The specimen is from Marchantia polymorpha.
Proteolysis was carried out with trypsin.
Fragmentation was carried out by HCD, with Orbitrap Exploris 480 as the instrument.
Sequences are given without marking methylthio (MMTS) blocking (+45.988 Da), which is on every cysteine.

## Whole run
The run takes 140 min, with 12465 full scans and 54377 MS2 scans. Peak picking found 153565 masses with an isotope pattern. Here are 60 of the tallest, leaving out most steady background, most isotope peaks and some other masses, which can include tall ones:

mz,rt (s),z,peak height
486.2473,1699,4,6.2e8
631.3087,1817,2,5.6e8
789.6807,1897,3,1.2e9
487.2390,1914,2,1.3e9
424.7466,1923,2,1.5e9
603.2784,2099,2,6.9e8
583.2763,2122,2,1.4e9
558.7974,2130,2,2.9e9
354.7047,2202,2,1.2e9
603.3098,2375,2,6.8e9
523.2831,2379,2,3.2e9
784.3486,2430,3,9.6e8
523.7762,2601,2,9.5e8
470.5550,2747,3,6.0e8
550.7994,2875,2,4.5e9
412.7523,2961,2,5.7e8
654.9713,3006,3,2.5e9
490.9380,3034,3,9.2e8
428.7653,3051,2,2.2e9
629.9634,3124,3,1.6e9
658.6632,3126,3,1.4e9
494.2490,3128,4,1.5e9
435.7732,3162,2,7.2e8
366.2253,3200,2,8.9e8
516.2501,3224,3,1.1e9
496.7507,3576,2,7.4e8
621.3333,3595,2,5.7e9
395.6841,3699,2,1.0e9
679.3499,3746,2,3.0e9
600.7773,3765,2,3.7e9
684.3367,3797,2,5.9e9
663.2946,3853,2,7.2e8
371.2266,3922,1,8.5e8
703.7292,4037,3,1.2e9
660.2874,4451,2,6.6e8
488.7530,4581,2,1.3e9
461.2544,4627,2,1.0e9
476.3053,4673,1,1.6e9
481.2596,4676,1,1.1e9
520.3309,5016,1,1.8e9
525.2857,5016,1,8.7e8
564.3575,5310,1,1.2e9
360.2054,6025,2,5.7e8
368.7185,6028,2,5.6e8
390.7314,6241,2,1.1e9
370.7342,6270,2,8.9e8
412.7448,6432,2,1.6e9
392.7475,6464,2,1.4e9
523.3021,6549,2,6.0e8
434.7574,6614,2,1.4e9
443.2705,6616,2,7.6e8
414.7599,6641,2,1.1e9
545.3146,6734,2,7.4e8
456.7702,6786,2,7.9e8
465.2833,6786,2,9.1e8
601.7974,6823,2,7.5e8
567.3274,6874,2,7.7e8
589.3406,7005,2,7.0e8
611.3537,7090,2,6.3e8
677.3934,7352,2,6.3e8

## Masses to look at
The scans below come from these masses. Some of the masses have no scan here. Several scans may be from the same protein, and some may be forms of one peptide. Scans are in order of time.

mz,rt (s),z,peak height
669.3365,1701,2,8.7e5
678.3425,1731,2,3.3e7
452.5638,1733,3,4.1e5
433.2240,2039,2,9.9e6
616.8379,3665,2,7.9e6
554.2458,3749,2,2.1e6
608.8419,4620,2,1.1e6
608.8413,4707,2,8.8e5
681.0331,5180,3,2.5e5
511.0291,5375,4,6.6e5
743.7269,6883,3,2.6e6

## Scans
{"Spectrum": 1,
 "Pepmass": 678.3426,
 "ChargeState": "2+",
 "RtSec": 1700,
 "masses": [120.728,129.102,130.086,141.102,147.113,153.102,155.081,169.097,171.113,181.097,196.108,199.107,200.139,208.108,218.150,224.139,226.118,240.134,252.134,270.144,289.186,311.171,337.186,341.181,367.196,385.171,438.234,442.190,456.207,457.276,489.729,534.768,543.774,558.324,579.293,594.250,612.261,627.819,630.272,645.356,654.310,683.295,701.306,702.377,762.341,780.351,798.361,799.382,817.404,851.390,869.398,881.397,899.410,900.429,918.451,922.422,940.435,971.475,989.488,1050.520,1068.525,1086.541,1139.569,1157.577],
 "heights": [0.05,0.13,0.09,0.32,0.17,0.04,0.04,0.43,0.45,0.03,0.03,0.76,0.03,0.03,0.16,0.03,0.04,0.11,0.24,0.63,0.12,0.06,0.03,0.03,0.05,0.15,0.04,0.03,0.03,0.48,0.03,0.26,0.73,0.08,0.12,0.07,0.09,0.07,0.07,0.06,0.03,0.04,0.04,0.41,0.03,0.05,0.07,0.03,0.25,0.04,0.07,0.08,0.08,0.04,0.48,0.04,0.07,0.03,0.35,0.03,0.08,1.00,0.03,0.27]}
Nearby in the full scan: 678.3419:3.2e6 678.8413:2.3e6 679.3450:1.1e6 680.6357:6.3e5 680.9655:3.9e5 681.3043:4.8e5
Putative IDs: {"TPAPATN(deam)GSTPAAAK": "near certain"}
From: FK506-binding protein (Mp_5g18010, A0AAF6BJJ2)
Explained peaks: 147.11 (y_1), 218.15 (y_2), 289.19 (y_3), 457.28 (y_5), 558.32 (y_6), 645.36 (y_7), 702.38 (y_8), 817.40 (y_9), 918.45 (y_10), 989.49 (y_11), 1086.54 (y_12), 543.77 (y_12(2+)), 1157.58 (y_13), 579.29 (y_13(2+)), 627.82 (y_14(2+)), 199.11 (b_2), 270.14 (b_3), 367.20 (b_4), 438.23 (b_5), 654.31 (b_7), 798.36 (b_9), 899.41 (b_10), 129.10 (y_1-H2O), 130.09 (y_1-NH3), 200.14 (y_2-H2O), 971.48 (y_11-H2O), 1068.53 (y_12-H2O), 534.77 (y_12-H2O(2+)), 1139.57 (y_13-H2O), 181.10 (b_2-H2O), 252.13 (b_3-H2O), 780.35 (b_9-H2O), 881.40 (b_10-H2O), 171.11 (a_2), 141.10 (int. PA-CO), 169.10 (int. PA), 240.13 (int. APA), 311.17 (int. PAAA), 337.19 (int. PAPA), 341.18 (int. APAT), 385.17 (int. PATN(deam)), 442.19 (int. PATN(deam)G)

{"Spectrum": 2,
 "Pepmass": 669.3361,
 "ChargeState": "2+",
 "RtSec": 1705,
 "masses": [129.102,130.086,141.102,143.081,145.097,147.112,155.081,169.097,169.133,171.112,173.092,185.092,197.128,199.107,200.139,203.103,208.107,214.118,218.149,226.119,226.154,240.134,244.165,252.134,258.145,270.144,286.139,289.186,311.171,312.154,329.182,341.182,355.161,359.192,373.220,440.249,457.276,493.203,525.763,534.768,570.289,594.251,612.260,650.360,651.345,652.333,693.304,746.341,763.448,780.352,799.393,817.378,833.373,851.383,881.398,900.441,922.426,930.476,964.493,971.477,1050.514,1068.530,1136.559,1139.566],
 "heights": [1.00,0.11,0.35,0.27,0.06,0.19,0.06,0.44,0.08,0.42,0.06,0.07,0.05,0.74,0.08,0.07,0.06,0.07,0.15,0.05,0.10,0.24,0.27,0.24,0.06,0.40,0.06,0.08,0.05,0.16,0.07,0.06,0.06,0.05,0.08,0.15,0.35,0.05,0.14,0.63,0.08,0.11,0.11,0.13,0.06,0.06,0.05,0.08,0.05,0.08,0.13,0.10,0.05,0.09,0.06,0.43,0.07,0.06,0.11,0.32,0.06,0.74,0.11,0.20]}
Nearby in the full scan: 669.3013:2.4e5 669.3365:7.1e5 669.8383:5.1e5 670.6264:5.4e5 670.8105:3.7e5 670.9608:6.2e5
Compared with scan 1, this peptide measures about 18.01 Da lighter. The peaks in common include that scan's b_2, b_3, y_1, y_2, y_3 and y_5. Shifted by that mass: scan 1's b_9 to 780.35, b_10 to 881.40, y_9 to 799.39, y_10 to 900.44, y_11 to 971.48.
Putative IDs: {"TPAPATN(-nh3)GSTPAAAK": "likely"}
From: FK506-binding protein (Mp_5g18010, A0AAF6BJJ2), if the peptide is right
Explained peaks: 147.11 (y_1), 218.15 (y_2), 289.19 (y_3), 457.28 (y_5), 799.39 (y_9), 900.44 (y_10), 971.48 (y_11), 1068.53 (y_12), 534.77 (y_12(2+)), 1139.57 (y_13), 570.29 (y_13(2+)), 199.11 (b_2), 270.14 (b_3), 780.35 (b_9), 881.40 (b_10), 129.10 (y_1-H2O), 130.09 (y_1-NH3), 200.14 (y_2-H2O), 440.25 (y_5-NH3), 1050.51 (y_12-H2O), 525.76 (y_12-H2O(2+)), 252.13 (b_3-H2O), 171.11 (a_2), 141.10 (int. PA-CO), 143.08 (int. AA), 145.10 (int. AT-CO), 155.08 (int. AT-H2O), 169.10 (int. PA), 173.09 (int. AT), 214.12 (int. AAA), 240.13 (int. APA), 286.14 (int. STP), 311.17 (int. PAAA), 341.18 (int. APAT)

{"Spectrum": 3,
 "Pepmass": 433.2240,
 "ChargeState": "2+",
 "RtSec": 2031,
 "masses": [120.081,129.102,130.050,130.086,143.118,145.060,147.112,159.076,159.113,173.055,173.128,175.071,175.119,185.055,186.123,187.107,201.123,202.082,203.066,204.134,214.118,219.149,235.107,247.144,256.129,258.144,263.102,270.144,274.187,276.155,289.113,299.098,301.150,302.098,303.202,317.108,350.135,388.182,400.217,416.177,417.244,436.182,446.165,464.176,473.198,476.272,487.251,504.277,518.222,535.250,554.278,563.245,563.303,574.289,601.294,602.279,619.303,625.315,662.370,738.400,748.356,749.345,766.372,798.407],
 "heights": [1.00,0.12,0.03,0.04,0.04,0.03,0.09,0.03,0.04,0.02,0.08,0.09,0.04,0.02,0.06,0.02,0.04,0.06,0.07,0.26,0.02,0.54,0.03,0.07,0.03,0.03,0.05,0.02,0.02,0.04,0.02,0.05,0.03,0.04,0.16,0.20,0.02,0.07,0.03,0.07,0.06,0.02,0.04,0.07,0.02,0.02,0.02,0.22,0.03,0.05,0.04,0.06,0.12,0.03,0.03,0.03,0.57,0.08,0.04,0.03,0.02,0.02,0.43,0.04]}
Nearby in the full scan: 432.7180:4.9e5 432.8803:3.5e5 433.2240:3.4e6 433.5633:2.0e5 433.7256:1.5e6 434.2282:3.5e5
Putative IDs: {"VFDSNVGK": "near certain"}
From: FK506-binding protein (Mp_5g18010, A0AAF6BJJ2)
Explained peaks: 147.11 (y_1), 204.13 (y_2), 303.20 (y_3), 417.24 (y_4), 504.28 (y_5), 619.30 (y_6), 766.37 (y_7), 247.14 (b_2), 563.25 (b_5), 129.10 (y_1-H2O), 130.09 (y_1-NH3), 186.12 (y_2-H2O), 187.11 (y_2-NH3), 400.22 (y_4-NH3), 487.25 (y_5-NH3), 601.29 (y_6-H2O), 602.28 (y_6-NH3), 301.15 (y_6-H2O(2+)), 748.36 (y_7-H2O), 749.35 (y_7-NH3), 219.15 (a_2), 535.25 (a_5), 175.07 (int. DS-CO), 185.06 (int. DS-H2O), 202.08 (int. SN), 203.07 (int. DS), 214.12 (int. NV), 235.11 (int. FD-CO), 263.10 (int. FD), 299.10 (int. DSN-H2O), 317.11 (int. DSN), 350.14 (int. FDS), 416.18 (int. DSNV), 464.18 (int. FDSN), 120.08 (imm F)

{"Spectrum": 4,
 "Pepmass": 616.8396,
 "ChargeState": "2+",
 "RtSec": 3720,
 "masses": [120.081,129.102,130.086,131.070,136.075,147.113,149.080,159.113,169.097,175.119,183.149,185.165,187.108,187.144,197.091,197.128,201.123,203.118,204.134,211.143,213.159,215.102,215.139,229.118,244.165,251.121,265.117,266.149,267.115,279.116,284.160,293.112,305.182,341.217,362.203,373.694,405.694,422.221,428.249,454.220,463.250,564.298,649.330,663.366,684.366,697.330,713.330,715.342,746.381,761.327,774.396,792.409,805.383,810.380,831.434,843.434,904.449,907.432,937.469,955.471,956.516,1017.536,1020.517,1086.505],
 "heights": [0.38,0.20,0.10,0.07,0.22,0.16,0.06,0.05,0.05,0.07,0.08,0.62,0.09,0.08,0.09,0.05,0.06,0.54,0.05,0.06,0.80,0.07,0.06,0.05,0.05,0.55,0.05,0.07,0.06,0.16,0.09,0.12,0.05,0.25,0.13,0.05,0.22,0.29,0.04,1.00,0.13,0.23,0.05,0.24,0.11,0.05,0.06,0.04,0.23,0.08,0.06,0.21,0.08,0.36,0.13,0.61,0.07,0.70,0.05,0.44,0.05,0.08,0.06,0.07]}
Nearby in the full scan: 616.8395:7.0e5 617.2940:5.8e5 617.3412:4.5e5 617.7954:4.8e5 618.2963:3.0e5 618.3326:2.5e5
Putative IDs: {"LVIPPAM(ox)GYGAK": "very likely"}
From: FK506-binding protein (Mp_5g18010, A0AAF6BJJ2)
Explained peaks: 147.11 (y_1), 713.33 (y_7), 810.38 (y_8), 405.69 (y_8(2+)), 907.43 (y_9), 454.22 (y_9(2+)), 1020.52 (y_10), 213.16 (b_2), 129.10 (y_1-H2O), 130.09 (y_1-NH3), 201.12 (y_2-NH3), 649.33 (y_7-CH4SO), 746.38 (y_8-CH4SO), 373.69 (y_8-CH4SO(2+)), 843.43 (y_9-CH4SO), 422.22 (y_9-CH4SO(2+)), 956.52 (y_10-CH4SO), 185.17 (a_2), 266.15 (int. PPA), 136.08 (imm Y)
Further peaks fit a co-eluting peptide: FMYEVTTGTGK/2 at m/z 617.29, with 204.13 (y_2), 279.12 (b_2), 305.18 (y_3), 362.20 (y_4), 463.25 (y_5), 564.30 (y_6), 663.37 (y_7), 792.41 (y_8), 955.47 (y_9), 1086.51 (y_10)

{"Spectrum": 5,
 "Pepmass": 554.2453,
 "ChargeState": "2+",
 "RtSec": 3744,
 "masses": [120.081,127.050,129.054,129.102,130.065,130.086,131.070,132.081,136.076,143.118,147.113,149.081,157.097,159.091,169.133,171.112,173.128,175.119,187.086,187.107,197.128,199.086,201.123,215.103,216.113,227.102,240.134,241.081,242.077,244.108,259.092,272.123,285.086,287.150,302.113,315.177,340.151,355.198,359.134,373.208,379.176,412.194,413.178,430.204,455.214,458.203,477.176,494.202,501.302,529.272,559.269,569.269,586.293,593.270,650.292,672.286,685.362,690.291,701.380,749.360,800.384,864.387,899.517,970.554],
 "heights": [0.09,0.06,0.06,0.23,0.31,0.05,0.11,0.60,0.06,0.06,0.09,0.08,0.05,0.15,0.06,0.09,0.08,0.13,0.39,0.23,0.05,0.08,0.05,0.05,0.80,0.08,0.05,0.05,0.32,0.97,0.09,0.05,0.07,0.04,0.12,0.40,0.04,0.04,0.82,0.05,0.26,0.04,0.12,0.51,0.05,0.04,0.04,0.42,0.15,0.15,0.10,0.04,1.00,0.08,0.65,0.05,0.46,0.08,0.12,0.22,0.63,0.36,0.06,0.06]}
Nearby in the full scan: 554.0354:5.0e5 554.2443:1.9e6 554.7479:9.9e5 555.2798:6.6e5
Putative IDs: {"GWDVGVN(deam)GM(ox)R": "near certain"}
From: FK506-binding protein (Mp_5g18010, A0AAF6BJJ2)
Explained peaks: 175.12 (y_1), 379.18 (y_3), 494.20 (y_4), 593.27 (y_5), 650.29 (y_6), 749.36 (y_7), 864.39 (y_8), 244.11 (b_2), 359.13 (b_3), 458.20 (b_4), 315.18 (y_3-CH4SO), 430.20 (y_4-CH4SO), 477.18 (y_4-NH3), 529.27 (y_5-CH4SO), 586.29 (y_6-CH4SO), 685.36 (y_7-CH4SO), 800.38 (y_8-CH4SO), 216.11 (a_2), 272.12 (int. DVG), 159.09 (imm W)

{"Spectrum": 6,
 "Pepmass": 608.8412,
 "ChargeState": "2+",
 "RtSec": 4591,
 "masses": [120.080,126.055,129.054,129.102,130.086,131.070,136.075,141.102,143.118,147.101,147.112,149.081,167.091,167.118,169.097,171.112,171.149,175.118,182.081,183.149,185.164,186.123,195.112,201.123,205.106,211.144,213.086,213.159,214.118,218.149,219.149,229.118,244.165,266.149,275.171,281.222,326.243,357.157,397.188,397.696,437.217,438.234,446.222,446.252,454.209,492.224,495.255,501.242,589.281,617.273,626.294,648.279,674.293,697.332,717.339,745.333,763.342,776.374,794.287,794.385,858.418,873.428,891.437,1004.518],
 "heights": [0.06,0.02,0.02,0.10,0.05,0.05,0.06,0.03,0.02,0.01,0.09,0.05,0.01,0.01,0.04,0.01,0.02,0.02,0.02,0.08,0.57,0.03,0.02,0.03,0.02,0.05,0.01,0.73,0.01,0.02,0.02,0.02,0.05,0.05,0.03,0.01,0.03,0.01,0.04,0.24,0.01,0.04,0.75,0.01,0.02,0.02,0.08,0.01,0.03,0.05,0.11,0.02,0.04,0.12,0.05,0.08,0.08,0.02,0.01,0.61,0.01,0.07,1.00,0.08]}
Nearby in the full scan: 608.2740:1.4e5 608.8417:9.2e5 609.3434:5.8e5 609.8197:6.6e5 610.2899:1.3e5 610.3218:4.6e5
Compared with scan 4, this peptide measures about 16.00 Da lighter. The peaks in common include that scan's b_2 and y_1. Moved by the same mass, divided by the ion's charge: scan 4's y_7 to 697.33, y_8 to 794.39, y_8(2+) to 397.70, y_9 to 891.44, y_9(2+) to 446.22.
Putative IDs: {"LVIPPAMGYGAK": "near certain"}
From: FK506-binding protein (Mp_5g18010, A0AAF6BJJ2)
Explained peaks: 147.11 (y_1), 218.15 (y_2), 275.17 (y_3), 438.23 (y_4), 495.26 (y_5), 626.29 (y_6), 697.33 (y_7), 794.39 (y_8), 397.70 (y_8(2+)), 891.44 (y_9), 446.22 (y_9(2+)), 1004.52 (y_10), 213.16 (b_2), 326.24 (b_3), 129.10 (y_1-H2O), 130.09 (y_1-NH3), 201.12 (y_2-NH3), 185.16 (a_2), 141.10 (int. PA-CO), 167.12 (int. PP-CO), 169.10 (int. PA), 183.15 (int. IP-CO), 195.11 (int. PP), 211.14 (int. IP), 266.15 (int. PPA), 357.16 (int. PAMG), 397.19 (int. PPAM), 454.21 (int. PPAMG), 617.27 (int. PPAMGY), 136.08 (imm Y)

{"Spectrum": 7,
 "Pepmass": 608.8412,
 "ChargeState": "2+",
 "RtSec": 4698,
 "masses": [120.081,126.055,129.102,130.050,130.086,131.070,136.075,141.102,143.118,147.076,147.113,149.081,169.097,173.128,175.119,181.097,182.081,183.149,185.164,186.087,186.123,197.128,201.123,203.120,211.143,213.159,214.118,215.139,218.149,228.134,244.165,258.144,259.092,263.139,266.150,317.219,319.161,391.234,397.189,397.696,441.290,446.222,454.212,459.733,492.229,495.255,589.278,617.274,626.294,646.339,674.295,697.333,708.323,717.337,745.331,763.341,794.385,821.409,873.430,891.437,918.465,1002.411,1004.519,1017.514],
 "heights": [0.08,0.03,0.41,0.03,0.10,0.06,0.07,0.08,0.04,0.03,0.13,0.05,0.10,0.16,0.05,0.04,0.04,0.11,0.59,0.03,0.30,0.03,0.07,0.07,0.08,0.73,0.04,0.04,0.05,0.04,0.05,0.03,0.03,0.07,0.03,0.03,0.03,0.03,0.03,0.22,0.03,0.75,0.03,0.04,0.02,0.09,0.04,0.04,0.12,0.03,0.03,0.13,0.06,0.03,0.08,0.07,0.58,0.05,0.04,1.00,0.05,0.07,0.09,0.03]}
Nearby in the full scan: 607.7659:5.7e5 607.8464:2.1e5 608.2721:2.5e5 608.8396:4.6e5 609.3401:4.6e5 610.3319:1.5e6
Same precursor as scan 6, but 2 min later. Shared peaks include scan 6's y_5, y_6, y_7, y_8, y_8(2+), y_9, y_9(2+) and y_10.
Putative IDs: {"LVIPPAMGYGAK": "near certain"}
From: FK506-binding protein (Mp_5g18010, A0AAF6BJJ2)
Explained peaks: 147.11 (y_1), 218.15 (y_2), 495.26 (y_5), 626.29 (y_6), 697.33 (y_7), 794.39 (y_8), 397.70 (y_8(2+)), 891.44 (y_9), 446.22 (y_9(2+)), 1004.52 (y_10), 213.16 (b_2), 129.10 (y_1-H2O), 130.09 (y_1-NH3), 201.12 (y_2-NH3), 258.14 (y_3-NH3), 185.16 (a_2), 141.10 (int. PA-CO), 169.10 (int. PA), 183.15 (int. IP-CO), 211.14 (int. IP), 266.15 (int. PPA), 397.19 (int. PPAM), 454.21 (int. PPAMG), 617.27 (int. PPAMGY), 136.08 (imm Y)

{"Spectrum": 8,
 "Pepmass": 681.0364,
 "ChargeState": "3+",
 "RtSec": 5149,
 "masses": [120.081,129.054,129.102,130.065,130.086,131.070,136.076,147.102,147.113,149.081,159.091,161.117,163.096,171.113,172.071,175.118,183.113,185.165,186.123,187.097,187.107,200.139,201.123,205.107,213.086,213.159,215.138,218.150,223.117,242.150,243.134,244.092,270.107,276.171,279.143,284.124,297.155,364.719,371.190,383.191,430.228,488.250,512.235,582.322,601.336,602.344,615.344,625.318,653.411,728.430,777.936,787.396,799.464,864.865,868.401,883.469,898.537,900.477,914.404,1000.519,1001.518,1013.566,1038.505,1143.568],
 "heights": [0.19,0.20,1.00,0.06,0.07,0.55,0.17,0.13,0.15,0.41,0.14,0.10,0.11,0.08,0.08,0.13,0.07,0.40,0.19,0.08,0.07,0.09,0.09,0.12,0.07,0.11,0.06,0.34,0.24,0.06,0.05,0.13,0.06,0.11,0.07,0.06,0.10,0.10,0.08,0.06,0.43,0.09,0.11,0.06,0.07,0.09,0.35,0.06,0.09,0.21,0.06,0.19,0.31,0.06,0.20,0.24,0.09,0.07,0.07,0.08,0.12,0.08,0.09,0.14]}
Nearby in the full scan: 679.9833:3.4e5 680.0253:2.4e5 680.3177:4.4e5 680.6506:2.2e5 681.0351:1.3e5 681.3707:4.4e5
Putative IDs: {"KFPN(deam)GLEIQDVAIGKPDAK": "very likely"}
From: FK506-binding protein (Mp_5g18010, A0AAF6BJJ2)
Explained peaks: 147.11 (y_1), 218.15 (y_2), 430.23 (y_4), 615.34 (y_6), 728.43 (y_7), 364.72 (y_7(2+)), 799.46 (y_8), 898.54 (y_9), 1013.57 (y_10), 883.47 (y_17(2+)), 276.17 (b_2), 488.25 (b_4), 787.40 (b_7), 900.48 (b_8), 1143.57 (b_10), 129.10 (y_1-H2O), 130.09 (y_1-NH3), 200.14 (y_2-H2O), 201.12 (y_2-NH3), 242.15 (int. AIG), 270.11 (int. PN(deam)G), 284.12 (int. PDA), 371.19 (int. EIQ), 383.19 (int. PN(deam)GL), 512.24 (int. PN(deam)GLE), 625.32 (int. PN(deam)GLEI), 120.08 (imm F)

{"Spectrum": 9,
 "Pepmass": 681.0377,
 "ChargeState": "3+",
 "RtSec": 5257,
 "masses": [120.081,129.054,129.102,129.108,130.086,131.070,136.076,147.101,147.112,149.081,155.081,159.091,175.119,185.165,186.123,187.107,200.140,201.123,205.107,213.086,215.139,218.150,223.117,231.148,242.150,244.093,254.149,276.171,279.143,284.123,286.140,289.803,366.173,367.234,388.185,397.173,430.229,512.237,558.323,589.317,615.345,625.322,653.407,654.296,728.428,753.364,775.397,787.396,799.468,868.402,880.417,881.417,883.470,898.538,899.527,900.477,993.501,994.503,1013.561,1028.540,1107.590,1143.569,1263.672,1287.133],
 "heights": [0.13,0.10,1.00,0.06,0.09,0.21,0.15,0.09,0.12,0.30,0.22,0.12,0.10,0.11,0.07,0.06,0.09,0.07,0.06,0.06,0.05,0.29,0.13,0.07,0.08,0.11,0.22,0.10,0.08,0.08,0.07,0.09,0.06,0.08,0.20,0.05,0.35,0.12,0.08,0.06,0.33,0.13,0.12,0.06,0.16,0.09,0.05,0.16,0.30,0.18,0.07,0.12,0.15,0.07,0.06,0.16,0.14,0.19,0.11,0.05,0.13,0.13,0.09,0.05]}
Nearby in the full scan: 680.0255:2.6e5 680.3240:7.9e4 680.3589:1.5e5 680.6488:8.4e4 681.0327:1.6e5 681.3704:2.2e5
Same precursor as scan 8, but 2 min later. Shared peaks include that scan's y_2, y_4, y_6, y_7, y_8, y_9, y_10 and y_17(2+).
Putative IDs: {"KFPN(deam)GLEIQDVAIGKPDAK": "very likely"}
From: FK506-binding protein (Mp_5g18010, A0AAF6BJJ2)
Explained peaks: 147.11 (y_1), 218.15 (y_2), 430.23 (y_4), 558.32 (y_5), 615.35 (y_6), 728.43 (y_7), 799.47 (y_8), 898.54 (y_9), 1013.56 (y_10), 883.47 (y_17(2+)), 589.32 (y_17(3+)), 276.17 (b_2), 787.40 (b_7), 900.48 (b_8), 1028.54 (b_9), 1143.57 (b_10), 129.10 (y_1-H2O), 130.09 (y_1-NH3), 200.14 (y_2-H2O), 201.12 (y_2-NH3), 242.15 (int. AIG), 284.12 (int. PDA), 286.14 (int. N(deam)GL), 512.24 (int. PN(deam)GLE), 625.32 (int. PN(deam)GLEI), 120.08 (imm F)

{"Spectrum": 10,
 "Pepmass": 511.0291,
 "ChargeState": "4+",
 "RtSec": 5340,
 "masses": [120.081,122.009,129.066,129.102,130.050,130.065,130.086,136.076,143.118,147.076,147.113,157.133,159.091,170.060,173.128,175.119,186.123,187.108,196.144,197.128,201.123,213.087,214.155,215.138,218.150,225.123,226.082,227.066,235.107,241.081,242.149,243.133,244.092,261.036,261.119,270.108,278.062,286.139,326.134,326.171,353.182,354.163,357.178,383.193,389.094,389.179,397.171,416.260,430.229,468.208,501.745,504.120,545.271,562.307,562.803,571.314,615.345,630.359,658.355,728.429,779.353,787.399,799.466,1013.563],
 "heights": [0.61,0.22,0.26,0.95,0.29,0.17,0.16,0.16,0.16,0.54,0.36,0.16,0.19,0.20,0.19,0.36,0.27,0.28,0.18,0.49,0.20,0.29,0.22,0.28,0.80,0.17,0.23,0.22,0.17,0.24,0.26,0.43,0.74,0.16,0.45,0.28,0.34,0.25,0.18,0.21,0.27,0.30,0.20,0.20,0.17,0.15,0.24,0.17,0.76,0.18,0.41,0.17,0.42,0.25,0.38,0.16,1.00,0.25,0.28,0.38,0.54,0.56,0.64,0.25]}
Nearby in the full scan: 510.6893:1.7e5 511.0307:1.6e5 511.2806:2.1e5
Same neutral mass as scan 8, in a different charge state, but 3 min later. Recurring here: that scan's b_7, y_1, y_2, y_4, y_6, y_7, y_8 and y_10.
Putative IDs: {"KFPN(deam)GLEIQDVAIGKPDAK": "very likely"}
From: FK506-binding protein (Mp_5g18010, A0AAF6BJJ2)
Explained peaks: 147.11 (y_1), 218.15 (y_2), 430.23 (y_4), 615.35 (y_6), 728.43 (y_7), 799.47 (y_8), 1013.56 (y_10), 571.31 (y_11(2+)), 545.27 (b_5), 658.36 (b_6), 787.40 (b_7), 129.10 (y_1-H2O), 130.09 (y_1-NH3), 201.12 (y_2-NH3), 562.31 (y_11-H2O(2+)), 562.80 (y_11-NH3(2+)), 630.36 (a_6), 242.15 (int. AIG), 270.11 (int. PN(deam)G), 286.14 (int. N(deam)GL), 357.18 (int. IQD), 383.19 (int. PN(deam)GL), 120.08 (imm F)

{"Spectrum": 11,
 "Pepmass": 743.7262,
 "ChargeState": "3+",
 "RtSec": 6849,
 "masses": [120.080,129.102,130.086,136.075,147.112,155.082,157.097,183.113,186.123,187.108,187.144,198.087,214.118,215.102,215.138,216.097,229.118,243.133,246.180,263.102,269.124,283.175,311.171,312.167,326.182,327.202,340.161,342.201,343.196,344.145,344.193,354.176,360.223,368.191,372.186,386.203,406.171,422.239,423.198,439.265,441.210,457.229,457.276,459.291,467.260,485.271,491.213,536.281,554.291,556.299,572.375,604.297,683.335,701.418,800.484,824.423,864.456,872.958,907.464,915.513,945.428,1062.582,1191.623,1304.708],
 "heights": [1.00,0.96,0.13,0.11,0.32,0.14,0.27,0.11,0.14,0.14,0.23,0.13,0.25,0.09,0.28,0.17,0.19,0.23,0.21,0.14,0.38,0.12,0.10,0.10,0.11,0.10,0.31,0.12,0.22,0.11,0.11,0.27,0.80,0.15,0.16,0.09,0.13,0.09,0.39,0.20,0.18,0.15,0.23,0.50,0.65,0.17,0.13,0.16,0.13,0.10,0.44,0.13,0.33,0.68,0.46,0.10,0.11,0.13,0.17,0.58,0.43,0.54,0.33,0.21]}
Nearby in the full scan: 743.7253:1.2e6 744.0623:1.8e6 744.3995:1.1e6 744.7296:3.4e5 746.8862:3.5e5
Putative IDs: {"GVGGTIPGNATLEFDVELVNVK": "near certain"}
From: FK506-binding protein (Mp_5g18010, A0AAF6BJJ2)
Explained peaks: 147.11 (y_1), 246.18 (y_2), 360.22 (y_3), 459.29 (y_4), 572.38 (y_5), 701.42 (y_6), 800.48 (y_7), 915.51 (y_8), 1062.58 (y_9), 1191.62 (y_10), 1304.71 (y_11), 872.96 (y_16(2+)), 157.10 (b_2), 214.12 (b_3), 372.19 (b_5), 485.27 (b_6), 824.42 (b_10), 130.09 (y_1-NH3), 343.20 (y_3-NH3), 354.18 (b_5-H2O), 467.26 (b_6-H2O), 907.46 (b_11-H2O), 129.10 (a_2), 186.12 (a_3), 344.19 (a_5), 457.28 (a_6), 155.08 (int. PG), 187.11 (int. DV-CO), 187.14 (int. TI-CO), 198.09 (int. GGT-H2O), 215.10 (int. DV), 215.14 (int. TI), 216.10 (int. GGT), 229.12 (int. VE), 243.13 (int. LE), 263.10 (int. FD), 269.12 (int. PGN), 327.20 (int. LVN), 340.16 (int. PGNA), 342.20 (int. VEL), 344.15 (int. DVE), 441.21 (int. PGNAT), 457.23 (int. DVEL), 491.21 (int. EFDV), 554.29 (int. PGNATL), 120.08 (imm F)

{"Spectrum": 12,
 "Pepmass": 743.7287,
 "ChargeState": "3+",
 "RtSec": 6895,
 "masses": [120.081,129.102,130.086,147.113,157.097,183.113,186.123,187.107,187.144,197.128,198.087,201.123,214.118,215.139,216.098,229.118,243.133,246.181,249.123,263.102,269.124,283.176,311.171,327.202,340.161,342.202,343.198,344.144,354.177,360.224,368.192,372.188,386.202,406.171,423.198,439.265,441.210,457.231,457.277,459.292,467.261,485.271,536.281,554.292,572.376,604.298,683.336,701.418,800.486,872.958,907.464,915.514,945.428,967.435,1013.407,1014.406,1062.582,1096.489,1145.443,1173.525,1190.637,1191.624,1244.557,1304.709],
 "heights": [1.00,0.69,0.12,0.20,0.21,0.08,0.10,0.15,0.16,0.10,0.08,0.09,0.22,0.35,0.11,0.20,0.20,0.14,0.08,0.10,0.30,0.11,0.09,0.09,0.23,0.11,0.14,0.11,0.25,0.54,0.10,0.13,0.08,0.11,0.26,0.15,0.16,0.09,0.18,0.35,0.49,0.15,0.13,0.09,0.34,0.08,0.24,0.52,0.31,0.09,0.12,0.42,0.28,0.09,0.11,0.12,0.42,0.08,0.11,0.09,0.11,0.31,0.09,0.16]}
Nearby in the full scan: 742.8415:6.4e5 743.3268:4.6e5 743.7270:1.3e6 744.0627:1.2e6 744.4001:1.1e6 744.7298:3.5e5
The same precursor as scan 11. Recurring here: scan 11's y_5, y_6, y_7, y_8, y_9, y_10, y_11 and y_16(2+).
Putative IDs: {"GVGGTIPGNATLEFDVELVNVK": "near certain"}
From: FK506-binding protein (Mp_5g18010, A0AAF6BJJ2)
Explained peaks: 147.11 (y_1), 246.18 (y_2), 360.22 (y_3), 459.29 (y_4), 572.38 (y_5), 701.42 (y_6), 800.49 (y_7), 915.51 (y_8), 1062.58 (y_9), 1191.62 (y_10), 1304.71 (y_11), 872.96 (y_16(2+)), 157.10 (b_2), 214.12 (b_3), 372.19 (b_5), 485.27 (b_6), 130.09 (y_1-NH3), 343.20 (y_3-NH3), 354.18 (b_5-H2O), 467.26 (b_6-H2O), 907.46 (b_11-H2O), 129.10 (a_2), 186.12 (a_3), 457.28 (a_6), 187.14 (int. TI-CO), 197.13 (int. TI-H2O), 198.09 (int. GGT-H2O), 201.12 (int. VE-CO), 215.14 (int. TI), 216.10 (int. GGT), 229.12 (int. VE), 243.13 (int. LE), 263.10 (int. FD), 269.12 (int. PGN), 327.20 (int. LVN), 340.16 (int. PGNA), 342.20 (int. VEL), 344.14 (int. DVE), 441.21 (int. PGNAT), 457.23 (int. DVEL), 554.29 (int. PGNATL), 120.08 (imm F)

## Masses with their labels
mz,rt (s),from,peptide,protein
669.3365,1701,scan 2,TPAPATN(-nh3)GSTPAAAK (uncertain),"FK506-binding protein (A0AAF6BJJ2), if the peptide is right"
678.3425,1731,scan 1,TPAPATN(deam)GSTPAAAK,FK506-binding protein (A0AAF6BJJ2)
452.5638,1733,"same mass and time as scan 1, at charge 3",TPAPATN(deam)GSTPAAAK,FK506-binding protein (A0AAF6BJJ2)
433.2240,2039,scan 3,VFDSNVGK,FK506-binding protein (A0AAF6BJJ2)
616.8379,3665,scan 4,LVIPPAM(ox)GYGAK,FK506-binding protein (A0AAF6BJJ2)
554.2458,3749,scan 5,GWDVGVN(deam)GM(ox)R,FK506-binding protein (A0AAF6BJJ2)
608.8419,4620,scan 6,LVIPPAMGYGAK,FK506-binding protein (A0AAF6BJJ2)
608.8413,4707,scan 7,LVIPPAMGYGAK,FK506-binding protein (A0AAF6BJJ2)
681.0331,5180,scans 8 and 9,KFPN(deam)GLEIQDVAIGKPDAK,FK506-binding protein (A0AAF6BJJ2)
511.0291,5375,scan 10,KFPN(deam)GLEIQDVAIGKPDAK,FK506-binding protein (A0AAF6BJJ2)
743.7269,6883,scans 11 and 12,GVGGTIPGNATLEFDVELVNVK,FK506-binding protein (A0AAF6BJJ2)

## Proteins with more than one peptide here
- Scans 1, 3, 4, 5, 6, 7, 8, 9, 10, 11 and 12: 6 peptides of FK506-binding protein (Mp_5g18010, A0AAF6BJJ2). These scans cover residues 311-325, 336-354, 376-383, 398-407 and 414-447 of its 447 residues. Scan 2 may belong here too.